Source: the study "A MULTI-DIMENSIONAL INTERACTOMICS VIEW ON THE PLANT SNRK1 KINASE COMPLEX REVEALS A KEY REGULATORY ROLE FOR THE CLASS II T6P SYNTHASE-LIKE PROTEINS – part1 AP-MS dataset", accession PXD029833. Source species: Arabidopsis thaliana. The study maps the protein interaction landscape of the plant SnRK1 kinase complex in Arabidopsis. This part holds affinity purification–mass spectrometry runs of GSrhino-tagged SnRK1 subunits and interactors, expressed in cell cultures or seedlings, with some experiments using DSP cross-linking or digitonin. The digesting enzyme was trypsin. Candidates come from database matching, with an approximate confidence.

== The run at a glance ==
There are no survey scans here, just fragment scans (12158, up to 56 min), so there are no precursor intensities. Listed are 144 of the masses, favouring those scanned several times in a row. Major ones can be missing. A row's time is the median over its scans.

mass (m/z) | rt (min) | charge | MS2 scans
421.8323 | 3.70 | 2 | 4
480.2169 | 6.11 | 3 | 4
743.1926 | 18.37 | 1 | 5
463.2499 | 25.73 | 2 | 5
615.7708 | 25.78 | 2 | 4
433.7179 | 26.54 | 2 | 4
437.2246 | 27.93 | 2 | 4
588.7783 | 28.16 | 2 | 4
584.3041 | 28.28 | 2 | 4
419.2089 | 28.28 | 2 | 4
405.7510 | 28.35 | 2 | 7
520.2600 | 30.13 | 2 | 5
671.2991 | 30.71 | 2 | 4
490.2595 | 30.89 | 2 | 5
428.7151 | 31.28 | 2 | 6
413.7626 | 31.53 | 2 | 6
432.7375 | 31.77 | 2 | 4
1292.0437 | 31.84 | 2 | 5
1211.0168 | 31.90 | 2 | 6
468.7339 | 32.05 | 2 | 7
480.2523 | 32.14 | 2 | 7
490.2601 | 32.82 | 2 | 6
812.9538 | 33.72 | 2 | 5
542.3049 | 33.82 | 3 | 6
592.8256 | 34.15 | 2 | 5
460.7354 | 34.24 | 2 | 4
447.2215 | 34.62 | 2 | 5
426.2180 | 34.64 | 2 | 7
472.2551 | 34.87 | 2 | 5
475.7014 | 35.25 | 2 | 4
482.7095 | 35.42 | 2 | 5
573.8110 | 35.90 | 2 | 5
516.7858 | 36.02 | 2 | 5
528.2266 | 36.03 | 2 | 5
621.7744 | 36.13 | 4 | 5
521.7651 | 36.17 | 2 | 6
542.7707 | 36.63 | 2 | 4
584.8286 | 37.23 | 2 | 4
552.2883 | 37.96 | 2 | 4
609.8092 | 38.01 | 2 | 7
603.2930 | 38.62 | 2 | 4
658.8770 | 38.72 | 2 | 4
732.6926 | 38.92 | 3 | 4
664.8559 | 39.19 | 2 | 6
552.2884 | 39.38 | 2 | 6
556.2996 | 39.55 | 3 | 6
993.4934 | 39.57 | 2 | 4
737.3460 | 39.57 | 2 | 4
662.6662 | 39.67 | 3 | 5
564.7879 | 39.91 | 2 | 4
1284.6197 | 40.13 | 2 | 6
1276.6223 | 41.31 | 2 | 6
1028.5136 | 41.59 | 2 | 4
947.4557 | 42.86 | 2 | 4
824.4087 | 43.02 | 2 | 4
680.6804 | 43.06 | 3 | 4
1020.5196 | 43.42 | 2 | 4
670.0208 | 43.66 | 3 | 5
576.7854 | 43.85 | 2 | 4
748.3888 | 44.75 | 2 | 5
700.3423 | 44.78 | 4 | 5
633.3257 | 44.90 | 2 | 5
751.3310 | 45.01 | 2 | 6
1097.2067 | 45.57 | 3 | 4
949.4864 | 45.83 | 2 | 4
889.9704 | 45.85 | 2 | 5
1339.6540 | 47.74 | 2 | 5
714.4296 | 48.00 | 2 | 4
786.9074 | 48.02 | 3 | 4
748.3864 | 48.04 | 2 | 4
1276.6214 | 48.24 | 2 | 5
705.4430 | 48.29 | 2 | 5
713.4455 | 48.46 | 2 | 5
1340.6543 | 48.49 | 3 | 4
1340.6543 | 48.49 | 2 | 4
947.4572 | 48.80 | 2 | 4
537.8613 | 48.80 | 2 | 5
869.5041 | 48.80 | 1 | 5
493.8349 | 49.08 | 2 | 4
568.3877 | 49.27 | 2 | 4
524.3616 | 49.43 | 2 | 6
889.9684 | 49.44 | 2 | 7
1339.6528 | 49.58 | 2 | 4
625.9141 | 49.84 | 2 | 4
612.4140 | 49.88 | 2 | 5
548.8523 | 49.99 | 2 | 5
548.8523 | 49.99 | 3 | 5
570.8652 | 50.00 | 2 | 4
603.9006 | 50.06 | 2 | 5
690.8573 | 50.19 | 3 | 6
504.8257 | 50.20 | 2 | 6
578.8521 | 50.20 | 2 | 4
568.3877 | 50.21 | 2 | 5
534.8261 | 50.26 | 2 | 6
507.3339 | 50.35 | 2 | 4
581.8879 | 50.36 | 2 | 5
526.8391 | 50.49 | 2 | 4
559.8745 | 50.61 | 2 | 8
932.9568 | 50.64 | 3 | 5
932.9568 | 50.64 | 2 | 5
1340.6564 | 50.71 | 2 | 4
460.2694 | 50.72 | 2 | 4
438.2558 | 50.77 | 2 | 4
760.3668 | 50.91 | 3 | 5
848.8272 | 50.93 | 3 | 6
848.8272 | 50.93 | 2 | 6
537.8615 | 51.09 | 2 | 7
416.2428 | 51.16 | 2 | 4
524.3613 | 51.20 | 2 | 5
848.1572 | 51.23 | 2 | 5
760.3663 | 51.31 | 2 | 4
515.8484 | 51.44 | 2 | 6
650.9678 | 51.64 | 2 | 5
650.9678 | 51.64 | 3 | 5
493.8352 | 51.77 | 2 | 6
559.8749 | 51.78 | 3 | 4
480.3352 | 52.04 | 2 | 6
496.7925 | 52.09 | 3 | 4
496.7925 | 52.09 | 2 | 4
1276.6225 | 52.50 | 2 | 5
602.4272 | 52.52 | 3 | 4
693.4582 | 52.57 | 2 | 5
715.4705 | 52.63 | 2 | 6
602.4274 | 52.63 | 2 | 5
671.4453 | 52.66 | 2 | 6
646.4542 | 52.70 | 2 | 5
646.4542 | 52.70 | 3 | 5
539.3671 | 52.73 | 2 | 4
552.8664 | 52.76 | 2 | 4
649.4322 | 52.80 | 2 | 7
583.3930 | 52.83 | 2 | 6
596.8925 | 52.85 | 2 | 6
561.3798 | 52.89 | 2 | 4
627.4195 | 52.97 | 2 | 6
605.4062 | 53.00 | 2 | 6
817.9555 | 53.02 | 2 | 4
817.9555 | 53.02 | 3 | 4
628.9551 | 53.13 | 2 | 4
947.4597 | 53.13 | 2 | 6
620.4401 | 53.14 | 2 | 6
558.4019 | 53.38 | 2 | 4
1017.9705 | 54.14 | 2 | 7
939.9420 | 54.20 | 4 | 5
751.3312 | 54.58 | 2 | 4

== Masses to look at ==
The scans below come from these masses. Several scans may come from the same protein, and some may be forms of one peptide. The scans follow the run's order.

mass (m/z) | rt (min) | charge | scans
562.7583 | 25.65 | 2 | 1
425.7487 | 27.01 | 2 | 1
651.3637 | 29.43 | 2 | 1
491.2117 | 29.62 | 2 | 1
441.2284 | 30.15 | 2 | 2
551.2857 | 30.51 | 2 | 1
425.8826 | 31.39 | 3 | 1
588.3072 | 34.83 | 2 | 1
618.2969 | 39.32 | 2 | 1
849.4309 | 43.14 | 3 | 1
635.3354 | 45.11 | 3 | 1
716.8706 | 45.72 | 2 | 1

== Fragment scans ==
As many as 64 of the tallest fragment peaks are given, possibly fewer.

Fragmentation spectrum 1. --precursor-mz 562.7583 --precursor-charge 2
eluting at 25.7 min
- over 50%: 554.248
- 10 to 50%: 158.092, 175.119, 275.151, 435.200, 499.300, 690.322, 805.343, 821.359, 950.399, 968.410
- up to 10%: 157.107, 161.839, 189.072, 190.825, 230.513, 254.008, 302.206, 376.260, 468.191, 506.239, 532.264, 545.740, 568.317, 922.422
What each peak is: 175.12 (y1 +R) | 690.32 (y7) | 805.34 (y8 +D) | 968.41 (y9 +Y) | 435.20 (b3 +RYD) | 506.24 (b4 +A) | 821.36 (b8) | 950.40 (b9 +E) | 158.09 (y1-NH3) | 554.25 (p-NH3^2+)
Leading candidate: RYDANSGGER (secure)
Protein: 26S proteasome regulatory subunit 4 homolog B (RPT2B, Q9SL67)

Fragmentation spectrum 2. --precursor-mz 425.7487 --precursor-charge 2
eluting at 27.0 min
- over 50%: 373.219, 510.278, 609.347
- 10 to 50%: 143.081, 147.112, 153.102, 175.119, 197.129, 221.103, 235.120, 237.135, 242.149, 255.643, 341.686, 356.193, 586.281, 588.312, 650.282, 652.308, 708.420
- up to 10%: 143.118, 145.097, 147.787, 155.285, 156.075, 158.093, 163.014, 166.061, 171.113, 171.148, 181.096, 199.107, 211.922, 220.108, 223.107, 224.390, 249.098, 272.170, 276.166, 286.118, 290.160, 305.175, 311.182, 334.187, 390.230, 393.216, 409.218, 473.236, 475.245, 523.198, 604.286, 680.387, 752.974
What each peak is: 175.12 (y1 +R) | 276.17 (y2 +T) | 373.22 (y3 +P) | 510.28 (y4 +H) | 255.64 (y4^2+) | 609.35 (y5 +V) | 305.18 (y5^2+) | 708.42 (y6 +V) | 390.23 (y7^2+ +A) | 143.08 (b2 +AA) | 242.15 (b3 +V) | 158.09 (y1-NH3) | 356.19 (y3-NH3) | 143.12 (int AV-CO) | 171.11 (int AV) | 181.10 (int PT-H2O) | 199.11 (int PT) | 235.12 (int HP) | 237.14 (int VH) | 334.19 (int VHP)
Leading candidate: AAVVHPTR (secure)
Protein: Acetate/butyrate--CoA ligase AAE7, peroxisomal (AAE7, Q8VZF1)

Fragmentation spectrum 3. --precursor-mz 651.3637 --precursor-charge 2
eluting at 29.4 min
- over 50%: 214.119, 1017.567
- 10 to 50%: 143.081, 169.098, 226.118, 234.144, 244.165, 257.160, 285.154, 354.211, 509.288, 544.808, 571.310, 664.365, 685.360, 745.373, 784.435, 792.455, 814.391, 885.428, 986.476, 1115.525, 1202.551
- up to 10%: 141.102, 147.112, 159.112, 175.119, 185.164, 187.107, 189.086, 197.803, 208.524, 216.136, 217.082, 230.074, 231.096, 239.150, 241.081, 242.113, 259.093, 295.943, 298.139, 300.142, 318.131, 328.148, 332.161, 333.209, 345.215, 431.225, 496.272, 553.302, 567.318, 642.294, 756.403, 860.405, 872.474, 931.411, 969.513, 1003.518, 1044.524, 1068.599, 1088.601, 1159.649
What each peak is: 147.11 (y1 +K) | 234.14 (y2 +S) | 333.21 (y3 +V) | 496.27 (y4 +Y) | 567.32 (y5 +A) | 664.37 (y6 +P) | 792.46 (y7 +K) | 1017.57 (y9 +PQ) | 509.29 (y9^2+) | 1088.60 (y10 +A) | 544.81 (y10^2+) | 1159.65 (y11 +A) | 143.08 (b2 +AA) | 214.12 (b3 +A) | 285.15 (b4 +A) | 969.51 (b10) | 1068.60 (b11 +V) | 216.14 (y2-H2O) | 257.16 (a4) | 141.10 (int AP-CO) | 159.11 (int VS-CO) | 169.10 (int AP) | 187.11 (int VS) | 226.12 (int PQ) | 332.16 (int PAY) | 354.21 (int PQK) | 431.23 (int PAYV) | 685.36 (int PQKPAY)
Leading candidate: AAAAPQKPAYVSK (secure)
Protein: hypothetical protein (AT9943_LOCUS5034, A0A7G2E565)

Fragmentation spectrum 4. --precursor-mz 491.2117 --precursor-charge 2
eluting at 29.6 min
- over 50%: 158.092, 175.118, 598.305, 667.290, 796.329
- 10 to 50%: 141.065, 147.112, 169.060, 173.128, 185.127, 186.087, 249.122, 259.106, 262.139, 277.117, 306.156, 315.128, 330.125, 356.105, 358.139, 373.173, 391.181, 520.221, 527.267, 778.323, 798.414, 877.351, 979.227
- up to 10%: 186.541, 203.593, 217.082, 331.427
What each peak is: 147.11 (y1 +K) | 262.14 (y2 +D) | 391.18 (y3 +E) | 520.22 (y4 +E) | 667.29 (y5 +F) | 796.33 (y6 +E) | 186.09 (b2 +NA) | 315.13 (b3 +E) | 373.17 (y3-H2O) | 778.32 (y6-H2O) | 169.06 (b2-NH3) | 158.09 (a2) | 249.12 (int EF-CO) | 259.11 (int EF-H2O) | 277.12 (int EF)
Leading candidate: NAEFEEDK (secure)
Protein: COP9 signalosome complex subunit 3 (CSN3, Q8W575)

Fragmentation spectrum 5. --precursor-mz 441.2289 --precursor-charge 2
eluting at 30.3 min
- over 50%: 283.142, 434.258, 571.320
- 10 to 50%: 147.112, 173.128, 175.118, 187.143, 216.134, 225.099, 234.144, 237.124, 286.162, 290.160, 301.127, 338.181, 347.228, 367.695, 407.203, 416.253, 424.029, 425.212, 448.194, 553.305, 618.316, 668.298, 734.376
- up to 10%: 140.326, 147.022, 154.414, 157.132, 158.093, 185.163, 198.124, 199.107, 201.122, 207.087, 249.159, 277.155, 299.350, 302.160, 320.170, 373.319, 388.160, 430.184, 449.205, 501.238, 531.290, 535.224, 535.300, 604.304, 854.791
What each peak is: 147.11 (y1 +K) | 234.14 (y2 +S) | 347.23 (y3 +L) | 434.26 (y4 +S) | 571.32 (y5 +H) | 286.16 (y5^2+) | 734.38 (y6 +Y) | 367.70 (y6^2+) | 448.19 (b3 +FYH) | 535.22 (b4 +S) | 216.13 (y2-H2O) | 416.25 (y4-H2O) | 553.31 (y5-H2O) | 277.16 (y5-H2O^2+) | 430.18 (b3-H2O) | 283.14 (a2) | 173.13 (int SL-CO) | 201.12 (int SL) | 207.09 (int HS-H2O) | 225.10 (int HS) | 301.13 (int YH) | 320.17 (int HSL-H2O) | 338.18 (int HSL) | 388.16 (int YHS) | 425.21 (int HSLS)
Leading candidate: FYHSLSK (secure)
Protein: Endoplasmin homolog (HSP90-7, Q9STX5)

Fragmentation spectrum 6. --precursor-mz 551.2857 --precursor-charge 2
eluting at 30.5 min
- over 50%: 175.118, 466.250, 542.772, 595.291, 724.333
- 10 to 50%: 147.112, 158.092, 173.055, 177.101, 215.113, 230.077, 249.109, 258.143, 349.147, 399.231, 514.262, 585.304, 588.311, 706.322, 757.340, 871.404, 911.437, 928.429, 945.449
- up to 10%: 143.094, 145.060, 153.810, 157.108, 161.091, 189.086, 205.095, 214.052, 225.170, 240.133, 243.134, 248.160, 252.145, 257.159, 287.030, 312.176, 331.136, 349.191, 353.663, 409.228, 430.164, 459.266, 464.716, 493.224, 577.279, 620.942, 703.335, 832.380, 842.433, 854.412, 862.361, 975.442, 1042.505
What each peak is: 175.12 (y1 +R) | 459.27 (y5) | 588.31 (y6 +E) | 703.34 (y7 +D) | 832.38 (y8 +E) | 945.45 (y9 +L) | 399.23 (b3 +RLE) | 514.26 (b4 +D) | 757.34 (b7 +EGG) | 157.11 (y1-H2O) | 158.09 (y1-NH3) | 215.11 (y2-NH3) | 928.43 (y9-NH3) | 464.72 (y9-NH3^2+) | 542.77 (p-NH3^2+)
Leading candidate: RLEDEGGLGR (secure)
Protein: Protein PAF1 homolog (VIP2, F4HQA1)

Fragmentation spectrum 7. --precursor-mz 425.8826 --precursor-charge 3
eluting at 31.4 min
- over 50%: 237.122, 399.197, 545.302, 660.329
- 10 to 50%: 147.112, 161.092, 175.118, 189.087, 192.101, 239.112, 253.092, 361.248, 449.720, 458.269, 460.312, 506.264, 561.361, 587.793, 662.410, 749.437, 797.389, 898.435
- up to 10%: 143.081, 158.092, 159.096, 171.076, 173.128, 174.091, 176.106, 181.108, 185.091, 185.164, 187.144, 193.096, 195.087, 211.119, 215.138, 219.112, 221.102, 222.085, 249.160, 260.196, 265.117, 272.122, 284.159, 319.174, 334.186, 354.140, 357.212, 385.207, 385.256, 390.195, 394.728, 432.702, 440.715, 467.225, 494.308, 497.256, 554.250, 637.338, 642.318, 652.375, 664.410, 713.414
What each peak is: 175.12 (y1 +R) | 458.27 (y4 +PSV) | 545.30 (y5 +S) | 660.33 (y6 +D) | 797.39 (y7 +H) | 399.20 (y7^2+) | 898.44 (y8 +T) | 449.72 (y8^2+) | 506.26 (y9^2+ +L) | 587.79 (y10^2+ +Y) | 265.12 (b2 +TY) | 158.09 (y1-NH3) | 642.32 (y6-H2O) | 390.20 (y7-H2O^2+) | 440.72 (y8-H2O^2+) | 497.26 (y9-H2O^2+) | 237.12 (a2) | 185.09 (int SP) | 187.14 (int LT-CO) | 211.12 (int TH-CO) | 215.14 (int LT) | 221.10 (int TH-H2O) | 239.11 (int TH) | 253.09 (int HD) | 272.12 (int SPS) | 284.16 (int PSV) | 354.14 (int THD) | 467.23 (int LTHD)
Leading candidate: TYLTHDSPSVR (secure)
Protein: U1 small nuclear ribonucleoprotein C (At4g03120, Q56XE4)

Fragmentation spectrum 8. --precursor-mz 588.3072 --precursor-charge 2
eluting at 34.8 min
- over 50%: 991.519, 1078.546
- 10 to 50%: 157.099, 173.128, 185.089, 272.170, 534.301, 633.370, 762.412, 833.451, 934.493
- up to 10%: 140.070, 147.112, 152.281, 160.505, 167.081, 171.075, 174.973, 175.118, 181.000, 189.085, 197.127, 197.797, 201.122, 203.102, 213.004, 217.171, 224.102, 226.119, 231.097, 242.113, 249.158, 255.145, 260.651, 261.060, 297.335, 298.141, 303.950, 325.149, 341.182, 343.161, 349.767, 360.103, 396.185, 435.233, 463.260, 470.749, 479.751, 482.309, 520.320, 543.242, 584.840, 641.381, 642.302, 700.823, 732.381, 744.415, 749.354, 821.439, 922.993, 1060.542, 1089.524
What each peak is: 175.12 (y1 +R) | 272.17 (y2 +P) | 435.23 (y3 +Y) | 534.30 (y4 +V) | 633.37 (y5 +V) | 762.41 (y6 +E) | 833.45 (y7 +A) | 934.49 (y8 +T) | 991.52 (y9 +G) | 1078.55 (y10 +S) | 185.09 (b2 +PS) | 242.11 (b3 +G) | 343.16 (b4 +T) | 543.24 (b6 +AE) | 642.30 (b7 +V) | 255.15 (y2-NH3) | 1060.54 (y10-H2O) | 167.08 (b2-H2O) | 224.10 (b3-H2O) | 325.15 (b4-H2O) | 396.19 (b5-H2O) | 157.10 (a2)
Leading candidate: PSGTAEVVYPR (secure)
Protein: THO complex subunit 4D (ALY4, Q6NQ72)

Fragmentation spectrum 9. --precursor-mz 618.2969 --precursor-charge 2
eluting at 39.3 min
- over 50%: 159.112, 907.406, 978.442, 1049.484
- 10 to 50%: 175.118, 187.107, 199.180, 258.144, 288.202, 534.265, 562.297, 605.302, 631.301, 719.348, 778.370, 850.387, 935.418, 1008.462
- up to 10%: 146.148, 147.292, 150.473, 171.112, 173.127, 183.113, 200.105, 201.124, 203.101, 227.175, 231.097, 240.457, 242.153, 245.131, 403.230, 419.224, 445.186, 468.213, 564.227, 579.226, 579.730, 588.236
What each peak is: 175.12 (y1 +R) | 288.20 (y2 +L) | 403.23 (y3 +D) | 534.27 (y4 +M) | 605.30 (y5 +A) | 719.35 (y6 +N) | 850.39 (y7 +M) | 907.41 (y8 +G) | 978.44 (y9 +A) | 1049.48 (y10 +A) | 187.11 (b2 +SV) | 258.14 (b3 +A) | 159.11 (a2) | 171.11 (int VA)
Leading candidate: SVAAGMNAMDLR (secure)
Protein: Chaperonin CPN60, mitochondrial (CPN60, P29197) (or a close relative)
Further peaks fit a co-eluting peptide: LLTEFPDGNTK (2+), giving 227.18 (b2) | 419.22 (y4) | 631.30 (y6) | 778.37 (y7) | 1008.46 (y9)

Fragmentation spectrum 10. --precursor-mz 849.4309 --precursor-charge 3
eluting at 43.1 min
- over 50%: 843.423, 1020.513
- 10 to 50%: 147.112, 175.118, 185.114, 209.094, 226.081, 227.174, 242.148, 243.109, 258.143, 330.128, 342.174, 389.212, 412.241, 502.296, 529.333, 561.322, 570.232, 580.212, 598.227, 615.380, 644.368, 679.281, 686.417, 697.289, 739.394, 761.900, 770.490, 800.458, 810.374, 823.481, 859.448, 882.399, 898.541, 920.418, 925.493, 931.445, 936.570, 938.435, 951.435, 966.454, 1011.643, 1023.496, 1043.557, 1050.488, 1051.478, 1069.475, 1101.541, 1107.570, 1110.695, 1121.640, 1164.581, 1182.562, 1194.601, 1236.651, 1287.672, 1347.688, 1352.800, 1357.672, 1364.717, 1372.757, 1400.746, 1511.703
What each peak is: 147.11 (y1 +K) | 389.21 (y3 +NQ) | 502.30 (y4 +I) | 615.38 (y5 +L) | 686.42 (y6 +A) | 823.48 (y7 +H) | 412.24 (y7^2+) | 1121.64 (y10 +GQI) | 561.32 (y10^2+) | 1236.65 (y11 +D) | 1364.72 (y12 +Q) | 925.49 (y16^2+) | 1043.56 (y18^2+ +HV) | 330.13 (b3 +EAE) | 598.23 (b5 +MH) | 697.29 (b6 +V) | 810.37 (b7 +L) | 938.44 (b8 +Q) | 1069.48 (b9 +M) | 1182.56 (b10 +I) | 966.45 (b17^2+) | 258.14 (y2-NH3) | 1347.69 (y12-NH3) | 580.21 (b5-H2O) | 679.28 (b6-H2O) | 920.42 (b8-H2O) | 570.23 (a5) | 843.42 (p-H2O^3+) | 227.17 (int LI) | 242.15 (int LQ) | 243.11 (int NQ)
Leading candidate: EAEMHVLQMIQDGQIHALINQK (secure)
Protein: COP9 signalosome complex subunit 3 (CSN3, Q8W575)

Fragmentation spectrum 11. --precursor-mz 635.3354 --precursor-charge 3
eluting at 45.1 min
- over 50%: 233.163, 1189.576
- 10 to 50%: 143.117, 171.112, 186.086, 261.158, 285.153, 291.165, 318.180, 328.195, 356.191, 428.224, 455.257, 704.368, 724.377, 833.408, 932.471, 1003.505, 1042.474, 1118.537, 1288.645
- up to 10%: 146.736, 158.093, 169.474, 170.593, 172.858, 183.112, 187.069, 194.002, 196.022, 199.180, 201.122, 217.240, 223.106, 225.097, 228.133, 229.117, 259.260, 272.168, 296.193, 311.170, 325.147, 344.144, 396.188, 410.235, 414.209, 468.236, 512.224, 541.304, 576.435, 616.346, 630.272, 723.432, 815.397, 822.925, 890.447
What each peak is: 291.17 (y3 +SGK) | 428.22 (y4 +H) | 541.30 (y5 +L) | 704.37 (y6 +Y) | 833.41 (y7 +E) | 932.47 (y8 +V) | 1003.51 (y9 +A) | 1118.54 (y10 +D) | 1189.58 (y11 +A) | 1288.65 (y12 +V) | 261.16 (b2 +FI) | 318.18 (b3 +G) | 616.35 (b6 +LNA) | 815.40 (y7-H2O) | 233.16 (a2) | 143.12 (int IG-CO) | 158.09 (int NA-CO) | 171.11 (int IG) | 186.09 (int NA) | 187.07 (int AD) | 201.12 (int VE-CO) | 225.10 (int HS) | 228.13 (int LN) | 229.12 (int VE) | 285.15 (int GLN) | 356.19 (int GLNA) | 414.21 (int YLH)
Leading candidate: FIGLNAVADAVEYLHSGK (secure)
Protein: hypothetical protein (AT9943_LOCUS3462, A0A7G2E2S3)

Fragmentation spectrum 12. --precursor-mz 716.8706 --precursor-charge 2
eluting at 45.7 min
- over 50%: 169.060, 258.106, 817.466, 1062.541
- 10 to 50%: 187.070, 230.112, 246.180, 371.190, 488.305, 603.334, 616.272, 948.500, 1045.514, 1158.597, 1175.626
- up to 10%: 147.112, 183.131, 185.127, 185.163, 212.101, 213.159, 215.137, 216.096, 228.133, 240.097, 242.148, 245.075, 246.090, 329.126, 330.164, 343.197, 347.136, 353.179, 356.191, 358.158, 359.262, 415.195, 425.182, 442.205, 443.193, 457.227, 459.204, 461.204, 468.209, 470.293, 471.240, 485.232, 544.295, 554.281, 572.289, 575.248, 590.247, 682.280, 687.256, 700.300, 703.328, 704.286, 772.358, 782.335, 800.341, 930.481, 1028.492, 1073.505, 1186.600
What each peak is: 147.11 (y1 +K) | 246.18 (y2 +V) | 359.26 (y3 +I) | 488.31 (y4 +E) | 603.33 (y5 +D) | 817.47 (y7 +TL) | 948.50 (y8 +M) | 1062.54 (y9 +N) | 1175.63 (y10 +L) | 187.07 (b2 +(ac)-SG) | 258.11 (b3 +A) | 371.19 (b4 +L) | 485.23 (b5 +N) | 616.27 (b6 +M) | 470.29 (y4-H2O) | 1045.51 (y9-NH3) | 1158.60 (y10-NH3) | 169.06 (b2-H2O) | 240.10 (b3-H2O) | 353.18 (b4-H2O) | 468.21 (b5-NH3) | 230.11 (a3) | 343.20 (a4) | 185.13 (int AL) | 185.16 (int IV-CO) | 213.16 (int IV) | 215.14 (int TL) | 228.13 (int LN) | 242.15 (int GAL) | 245.08 (int DE) | 246.09 (int NM) | 329.13 (int NMT-H2O) | 330.16 (int TLD) | 347.14 (int NMT) | 356.19 (int GALN) | 358.16 (int LDE) | 457.23 (int DEIV) | 459.20 (int TLDE) | 461.20 (int MTLD) | 471.24 (int LDEI)
Leading candidate: (ac)-SGALNMTLDEIVK (secure)
Protein: THO complex subunit 4D (ALY4, Q6NQ72)

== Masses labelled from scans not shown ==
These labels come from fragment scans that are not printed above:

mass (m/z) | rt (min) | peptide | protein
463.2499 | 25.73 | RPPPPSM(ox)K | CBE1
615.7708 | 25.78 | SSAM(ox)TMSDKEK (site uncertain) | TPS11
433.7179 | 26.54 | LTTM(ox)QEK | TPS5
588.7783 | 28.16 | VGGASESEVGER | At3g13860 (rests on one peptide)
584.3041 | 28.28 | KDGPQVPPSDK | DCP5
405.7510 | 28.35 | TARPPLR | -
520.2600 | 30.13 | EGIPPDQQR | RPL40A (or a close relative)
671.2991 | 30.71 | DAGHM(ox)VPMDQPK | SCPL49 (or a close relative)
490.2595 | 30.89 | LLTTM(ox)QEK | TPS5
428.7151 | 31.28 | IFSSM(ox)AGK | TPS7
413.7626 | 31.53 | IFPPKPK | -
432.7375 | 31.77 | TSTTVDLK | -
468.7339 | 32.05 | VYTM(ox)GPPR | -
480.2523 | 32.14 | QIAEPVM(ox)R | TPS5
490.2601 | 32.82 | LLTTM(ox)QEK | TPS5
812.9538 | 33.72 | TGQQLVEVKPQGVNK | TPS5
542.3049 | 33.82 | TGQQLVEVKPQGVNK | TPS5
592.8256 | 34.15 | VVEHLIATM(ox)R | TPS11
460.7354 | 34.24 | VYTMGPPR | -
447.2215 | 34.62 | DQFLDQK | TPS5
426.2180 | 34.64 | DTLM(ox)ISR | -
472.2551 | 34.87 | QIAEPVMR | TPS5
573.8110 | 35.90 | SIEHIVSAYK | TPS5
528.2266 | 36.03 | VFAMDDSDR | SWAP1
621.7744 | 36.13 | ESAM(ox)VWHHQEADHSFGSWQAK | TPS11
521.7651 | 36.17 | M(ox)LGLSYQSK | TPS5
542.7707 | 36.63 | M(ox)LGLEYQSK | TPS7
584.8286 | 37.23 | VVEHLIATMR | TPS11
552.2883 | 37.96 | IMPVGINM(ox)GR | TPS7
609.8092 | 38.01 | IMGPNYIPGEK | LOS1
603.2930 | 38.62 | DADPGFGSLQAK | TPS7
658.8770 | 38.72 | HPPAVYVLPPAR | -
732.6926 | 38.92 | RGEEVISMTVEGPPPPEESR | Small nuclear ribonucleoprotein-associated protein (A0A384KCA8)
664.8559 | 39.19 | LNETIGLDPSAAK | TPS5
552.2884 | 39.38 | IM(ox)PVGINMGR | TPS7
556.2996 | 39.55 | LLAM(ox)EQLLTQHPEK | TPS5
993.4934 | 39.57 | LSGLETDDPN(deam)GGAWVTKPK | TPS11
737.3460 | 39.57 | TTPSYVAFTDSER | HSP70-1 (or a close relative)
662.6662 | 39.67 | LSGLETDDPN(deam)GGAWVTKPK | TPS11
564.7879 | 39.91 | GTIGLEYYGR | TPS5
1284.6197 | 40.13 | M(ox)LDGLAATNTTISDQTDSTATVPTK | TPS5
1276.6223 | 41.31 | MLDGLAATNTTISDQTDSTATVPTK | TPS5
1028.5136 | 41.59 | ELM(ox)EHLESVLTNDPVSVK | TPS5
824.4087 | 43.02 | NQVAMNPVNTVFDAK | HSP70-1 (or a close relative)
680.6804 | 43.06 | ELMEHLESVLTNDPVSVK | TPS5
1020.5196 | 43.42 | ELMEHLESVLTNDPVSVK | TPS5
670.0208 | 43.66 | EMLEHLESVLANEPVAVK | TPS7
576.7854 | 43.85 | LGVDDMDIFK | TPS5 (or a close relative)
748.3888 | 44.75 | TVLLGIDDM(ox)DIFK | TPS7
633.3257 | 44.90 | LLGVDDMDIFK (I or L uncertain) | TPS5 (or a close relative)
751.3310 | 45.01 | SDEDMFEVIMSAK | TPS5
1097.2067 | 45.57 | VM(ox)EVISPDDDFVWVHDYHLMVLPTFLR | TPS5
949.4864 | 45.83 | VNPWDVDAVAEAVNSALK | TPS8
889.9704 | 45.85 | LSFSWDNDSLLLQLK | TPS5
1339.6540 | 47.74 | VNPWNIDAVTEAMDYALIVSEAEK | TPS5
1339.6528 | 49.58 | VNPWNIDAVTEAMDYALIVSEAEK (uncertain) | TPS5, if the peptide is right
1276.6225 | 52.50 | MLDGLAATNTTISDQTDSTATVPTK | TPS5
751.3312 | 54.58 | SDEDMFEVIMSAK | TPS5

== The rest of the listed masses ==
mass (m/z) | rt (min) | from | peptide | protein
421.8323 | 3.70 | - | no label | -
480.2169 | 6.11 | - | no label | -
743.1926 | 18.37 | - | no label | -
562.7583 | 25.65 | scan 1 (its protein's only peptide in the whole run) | RYDANSGGER | RPT2B (rests on one peptide)
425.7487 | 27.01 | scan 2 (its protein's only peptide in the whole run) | AAVVHPTR | AAE7 (rests on one peptide)
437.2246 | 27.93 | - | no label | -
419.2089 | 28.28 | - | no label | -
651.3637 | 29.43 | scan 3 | AAAAPQKPAYVSK | hypothetical protein (A0A7G2E565)
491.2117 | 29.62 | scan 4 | NAEFEEDK | CSN3
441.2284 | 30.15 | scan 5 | FYHSLSK | HSP90-7
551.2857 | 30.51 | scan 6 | RLEDEGGLGR | VIP2
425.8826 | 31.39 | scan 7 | TYLTHDSPSVR | At4g03120
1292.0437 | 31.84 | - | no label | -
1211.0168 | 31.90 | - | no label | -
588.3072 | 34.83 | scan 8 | PSGTAEVVYPR | ALY4
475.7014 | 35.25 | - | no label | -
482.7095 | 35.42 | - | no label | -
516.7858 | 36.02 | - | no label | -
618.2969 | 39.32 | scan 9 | SVAAGMNAMDLR | CPN60 (or a close relative)
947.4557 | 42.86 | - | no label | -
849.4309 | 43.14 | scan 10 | EAEMHVLQMIQDGQIHALINQK | CSN3
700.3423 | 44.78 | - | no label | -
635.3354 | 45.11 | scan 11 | FIGLNAVADAVEYLHSGK | hypothetical protein (A0A7G2E2S3)
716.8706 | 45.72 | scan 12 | (ac)-SGALNMTLDEIVK | ALY4
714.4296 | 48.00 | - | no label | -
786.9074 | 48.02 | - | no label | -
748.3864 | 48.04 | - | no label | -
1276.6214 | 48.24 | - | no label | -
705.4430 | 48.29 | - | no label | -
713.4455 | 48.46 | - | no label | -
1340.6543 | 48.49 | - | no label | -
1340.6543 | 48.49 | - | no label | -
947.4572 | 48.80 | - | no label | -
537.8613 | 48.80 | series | probably a PEG-type polymer or detergent, one of a series with steps of C2H4O | -
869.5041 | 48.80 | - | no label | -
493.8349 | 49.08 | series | probably a PEG-type polymer or detergent, one of a series with steps of C2H4O | -
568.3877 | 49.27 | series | probably a PEG-type polymer or detergent, one of a series with steps of C2H4O | -
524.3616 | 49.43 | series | probably a PEG-type polymer or detergent, one of a series with steps of C2H4O | -
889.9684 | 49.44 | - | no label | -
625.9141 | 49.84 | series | probably a PEG-type polymer or detergent, one of a series with steps of C2H4O | -
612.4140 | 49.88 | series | probably a PEG-type polymer or detergent, one of a series with steps of C2H4O | -
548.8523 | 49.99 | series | probably a PEG-type polymer or detergent, one of a series with steps of C2H4O | -
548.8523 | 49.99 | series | probably a PEG-type polymer or detergent, one of a series with steps of C2H4O | -
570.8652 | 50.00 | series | probably a PEG-type polymer or detergent, one of a series with steps of C2H4O | -
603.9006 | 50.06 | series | probably a PEG-type polymer or detergent, one of a series with steps of C2H4O | -
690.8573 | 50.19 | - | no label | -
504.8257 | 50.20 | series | probably a PEG-type polymer or detergent, one of a series with steps of C2H4O | -
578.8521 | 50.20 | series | probably a PEG-type polymer or detergent, one of a series with steps of C2H4O | -
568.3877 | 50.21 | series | probably a PEG-type polymer or detergent, one of a series with steps of C2H4O | -
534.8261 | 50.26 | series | probably a PEG-type polymer or detergent, one of a series with steps of C2H4O | -
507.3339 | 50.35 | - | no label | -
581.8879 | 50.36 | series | probably a PEG-type polymer or detergent, one of a series with steps of C2H4O | -
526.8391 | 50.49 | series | probably a PEG-type polymer or detergent, one of a series with steps of C2H4O | -
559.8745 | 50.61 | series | probably a PEG-type polymer or detergent, one of a series with steps of C2H4O | -
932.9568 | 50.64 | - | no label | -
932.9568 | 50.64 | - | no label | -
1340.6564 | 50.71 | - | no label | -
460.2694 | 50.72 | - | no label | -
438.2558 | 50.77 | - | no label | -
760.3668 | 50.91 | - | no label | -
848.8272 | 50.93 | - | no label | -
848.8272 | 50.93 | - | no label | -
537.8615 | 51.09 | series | probably a PEG-type polymer or detergent, one of a series with steps of C2H4O | -
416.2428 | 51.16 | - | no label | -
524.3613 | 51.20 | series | probably a PEG-type polymer or detergent, one of a series with steps of C2H4O | -
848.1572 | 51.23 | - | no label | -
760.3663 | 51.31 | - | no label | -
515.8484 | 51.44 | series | probably a PEG-type polymer or detergent, one of a series with steps of C2H4O | -
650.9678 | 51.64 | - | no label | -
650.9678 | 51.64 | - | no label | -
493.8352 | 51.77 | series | probably a PEG-type polymer or detergent, one of a series with steps of C2H4O | -
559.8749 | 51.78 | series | probably a PEG-type polymer or detergent, one of a series with steps of C2H4O | -
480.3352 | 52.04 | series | probably a PEG-type polymer or detergent, one of a series with steps of C2H4O | -
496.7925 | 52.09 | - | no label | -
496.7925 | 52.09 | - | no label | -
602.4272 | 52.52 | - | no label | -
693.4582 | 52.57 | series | probably a PEG-type polymer or detergent, one of a series with steps of C2H4O | -
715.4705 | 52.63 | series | probably a PEG-type polymer or detergent, one of a series with steps of C2H4O | -
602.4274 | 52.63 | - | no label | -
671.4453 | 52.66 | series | probably a PEG-type polymer or detergent, one of a series with steps of C2H4O | -
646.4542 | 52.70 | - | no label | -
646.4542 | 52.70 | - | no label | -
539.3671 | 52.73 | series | probably a PEG-type polymer or detergent, one of a series with steps of C2H4O | -
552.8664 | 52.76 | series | probably a PEG-type polymer or detergent, one of a series with steps of C2H4O | -
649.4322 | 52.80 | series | probably a PEG-type polymer or detergent, one of a series with steps of C2H4O | -
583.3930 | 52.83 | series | probably a PEG-type polymer or detergent, one of a series with steps of C2H4O | -
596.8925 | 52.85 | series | probably a PEG-type polymer or detergent, one of a series with steps of C2H4O | -
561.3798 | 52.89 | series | probably a PEG-type polymer or detergent, one of a series with steps of C2H4O | -
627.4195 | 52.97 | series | probably a PEG-type polymer or detergent, one of a series with steps of C2H4O | -
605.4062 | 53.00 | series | probably a PEG-type polymer or detergent, one of a series with steps of C2H4O | -
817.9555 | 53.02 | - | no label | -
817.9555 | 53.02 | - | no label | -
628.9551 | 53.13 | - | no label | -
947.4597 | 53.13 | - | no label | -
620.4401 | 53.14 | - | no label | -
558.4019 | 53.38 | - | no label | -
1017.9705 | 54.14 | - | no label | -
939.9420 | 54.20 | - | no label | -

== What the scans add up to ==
- Scans 4 and 10: 2 peptides of COP9 signalosome complex subunit 3 (CSN3, Q8W575). These scans cover residues 283-290 and 333-354 of its 429 residues.
- Scans 8 and 12: 2 peptides of THO complex subunit 4D (ALY4, Q6NQ72). These scans cover residues 2-14 and 132-142 of its 288 residues.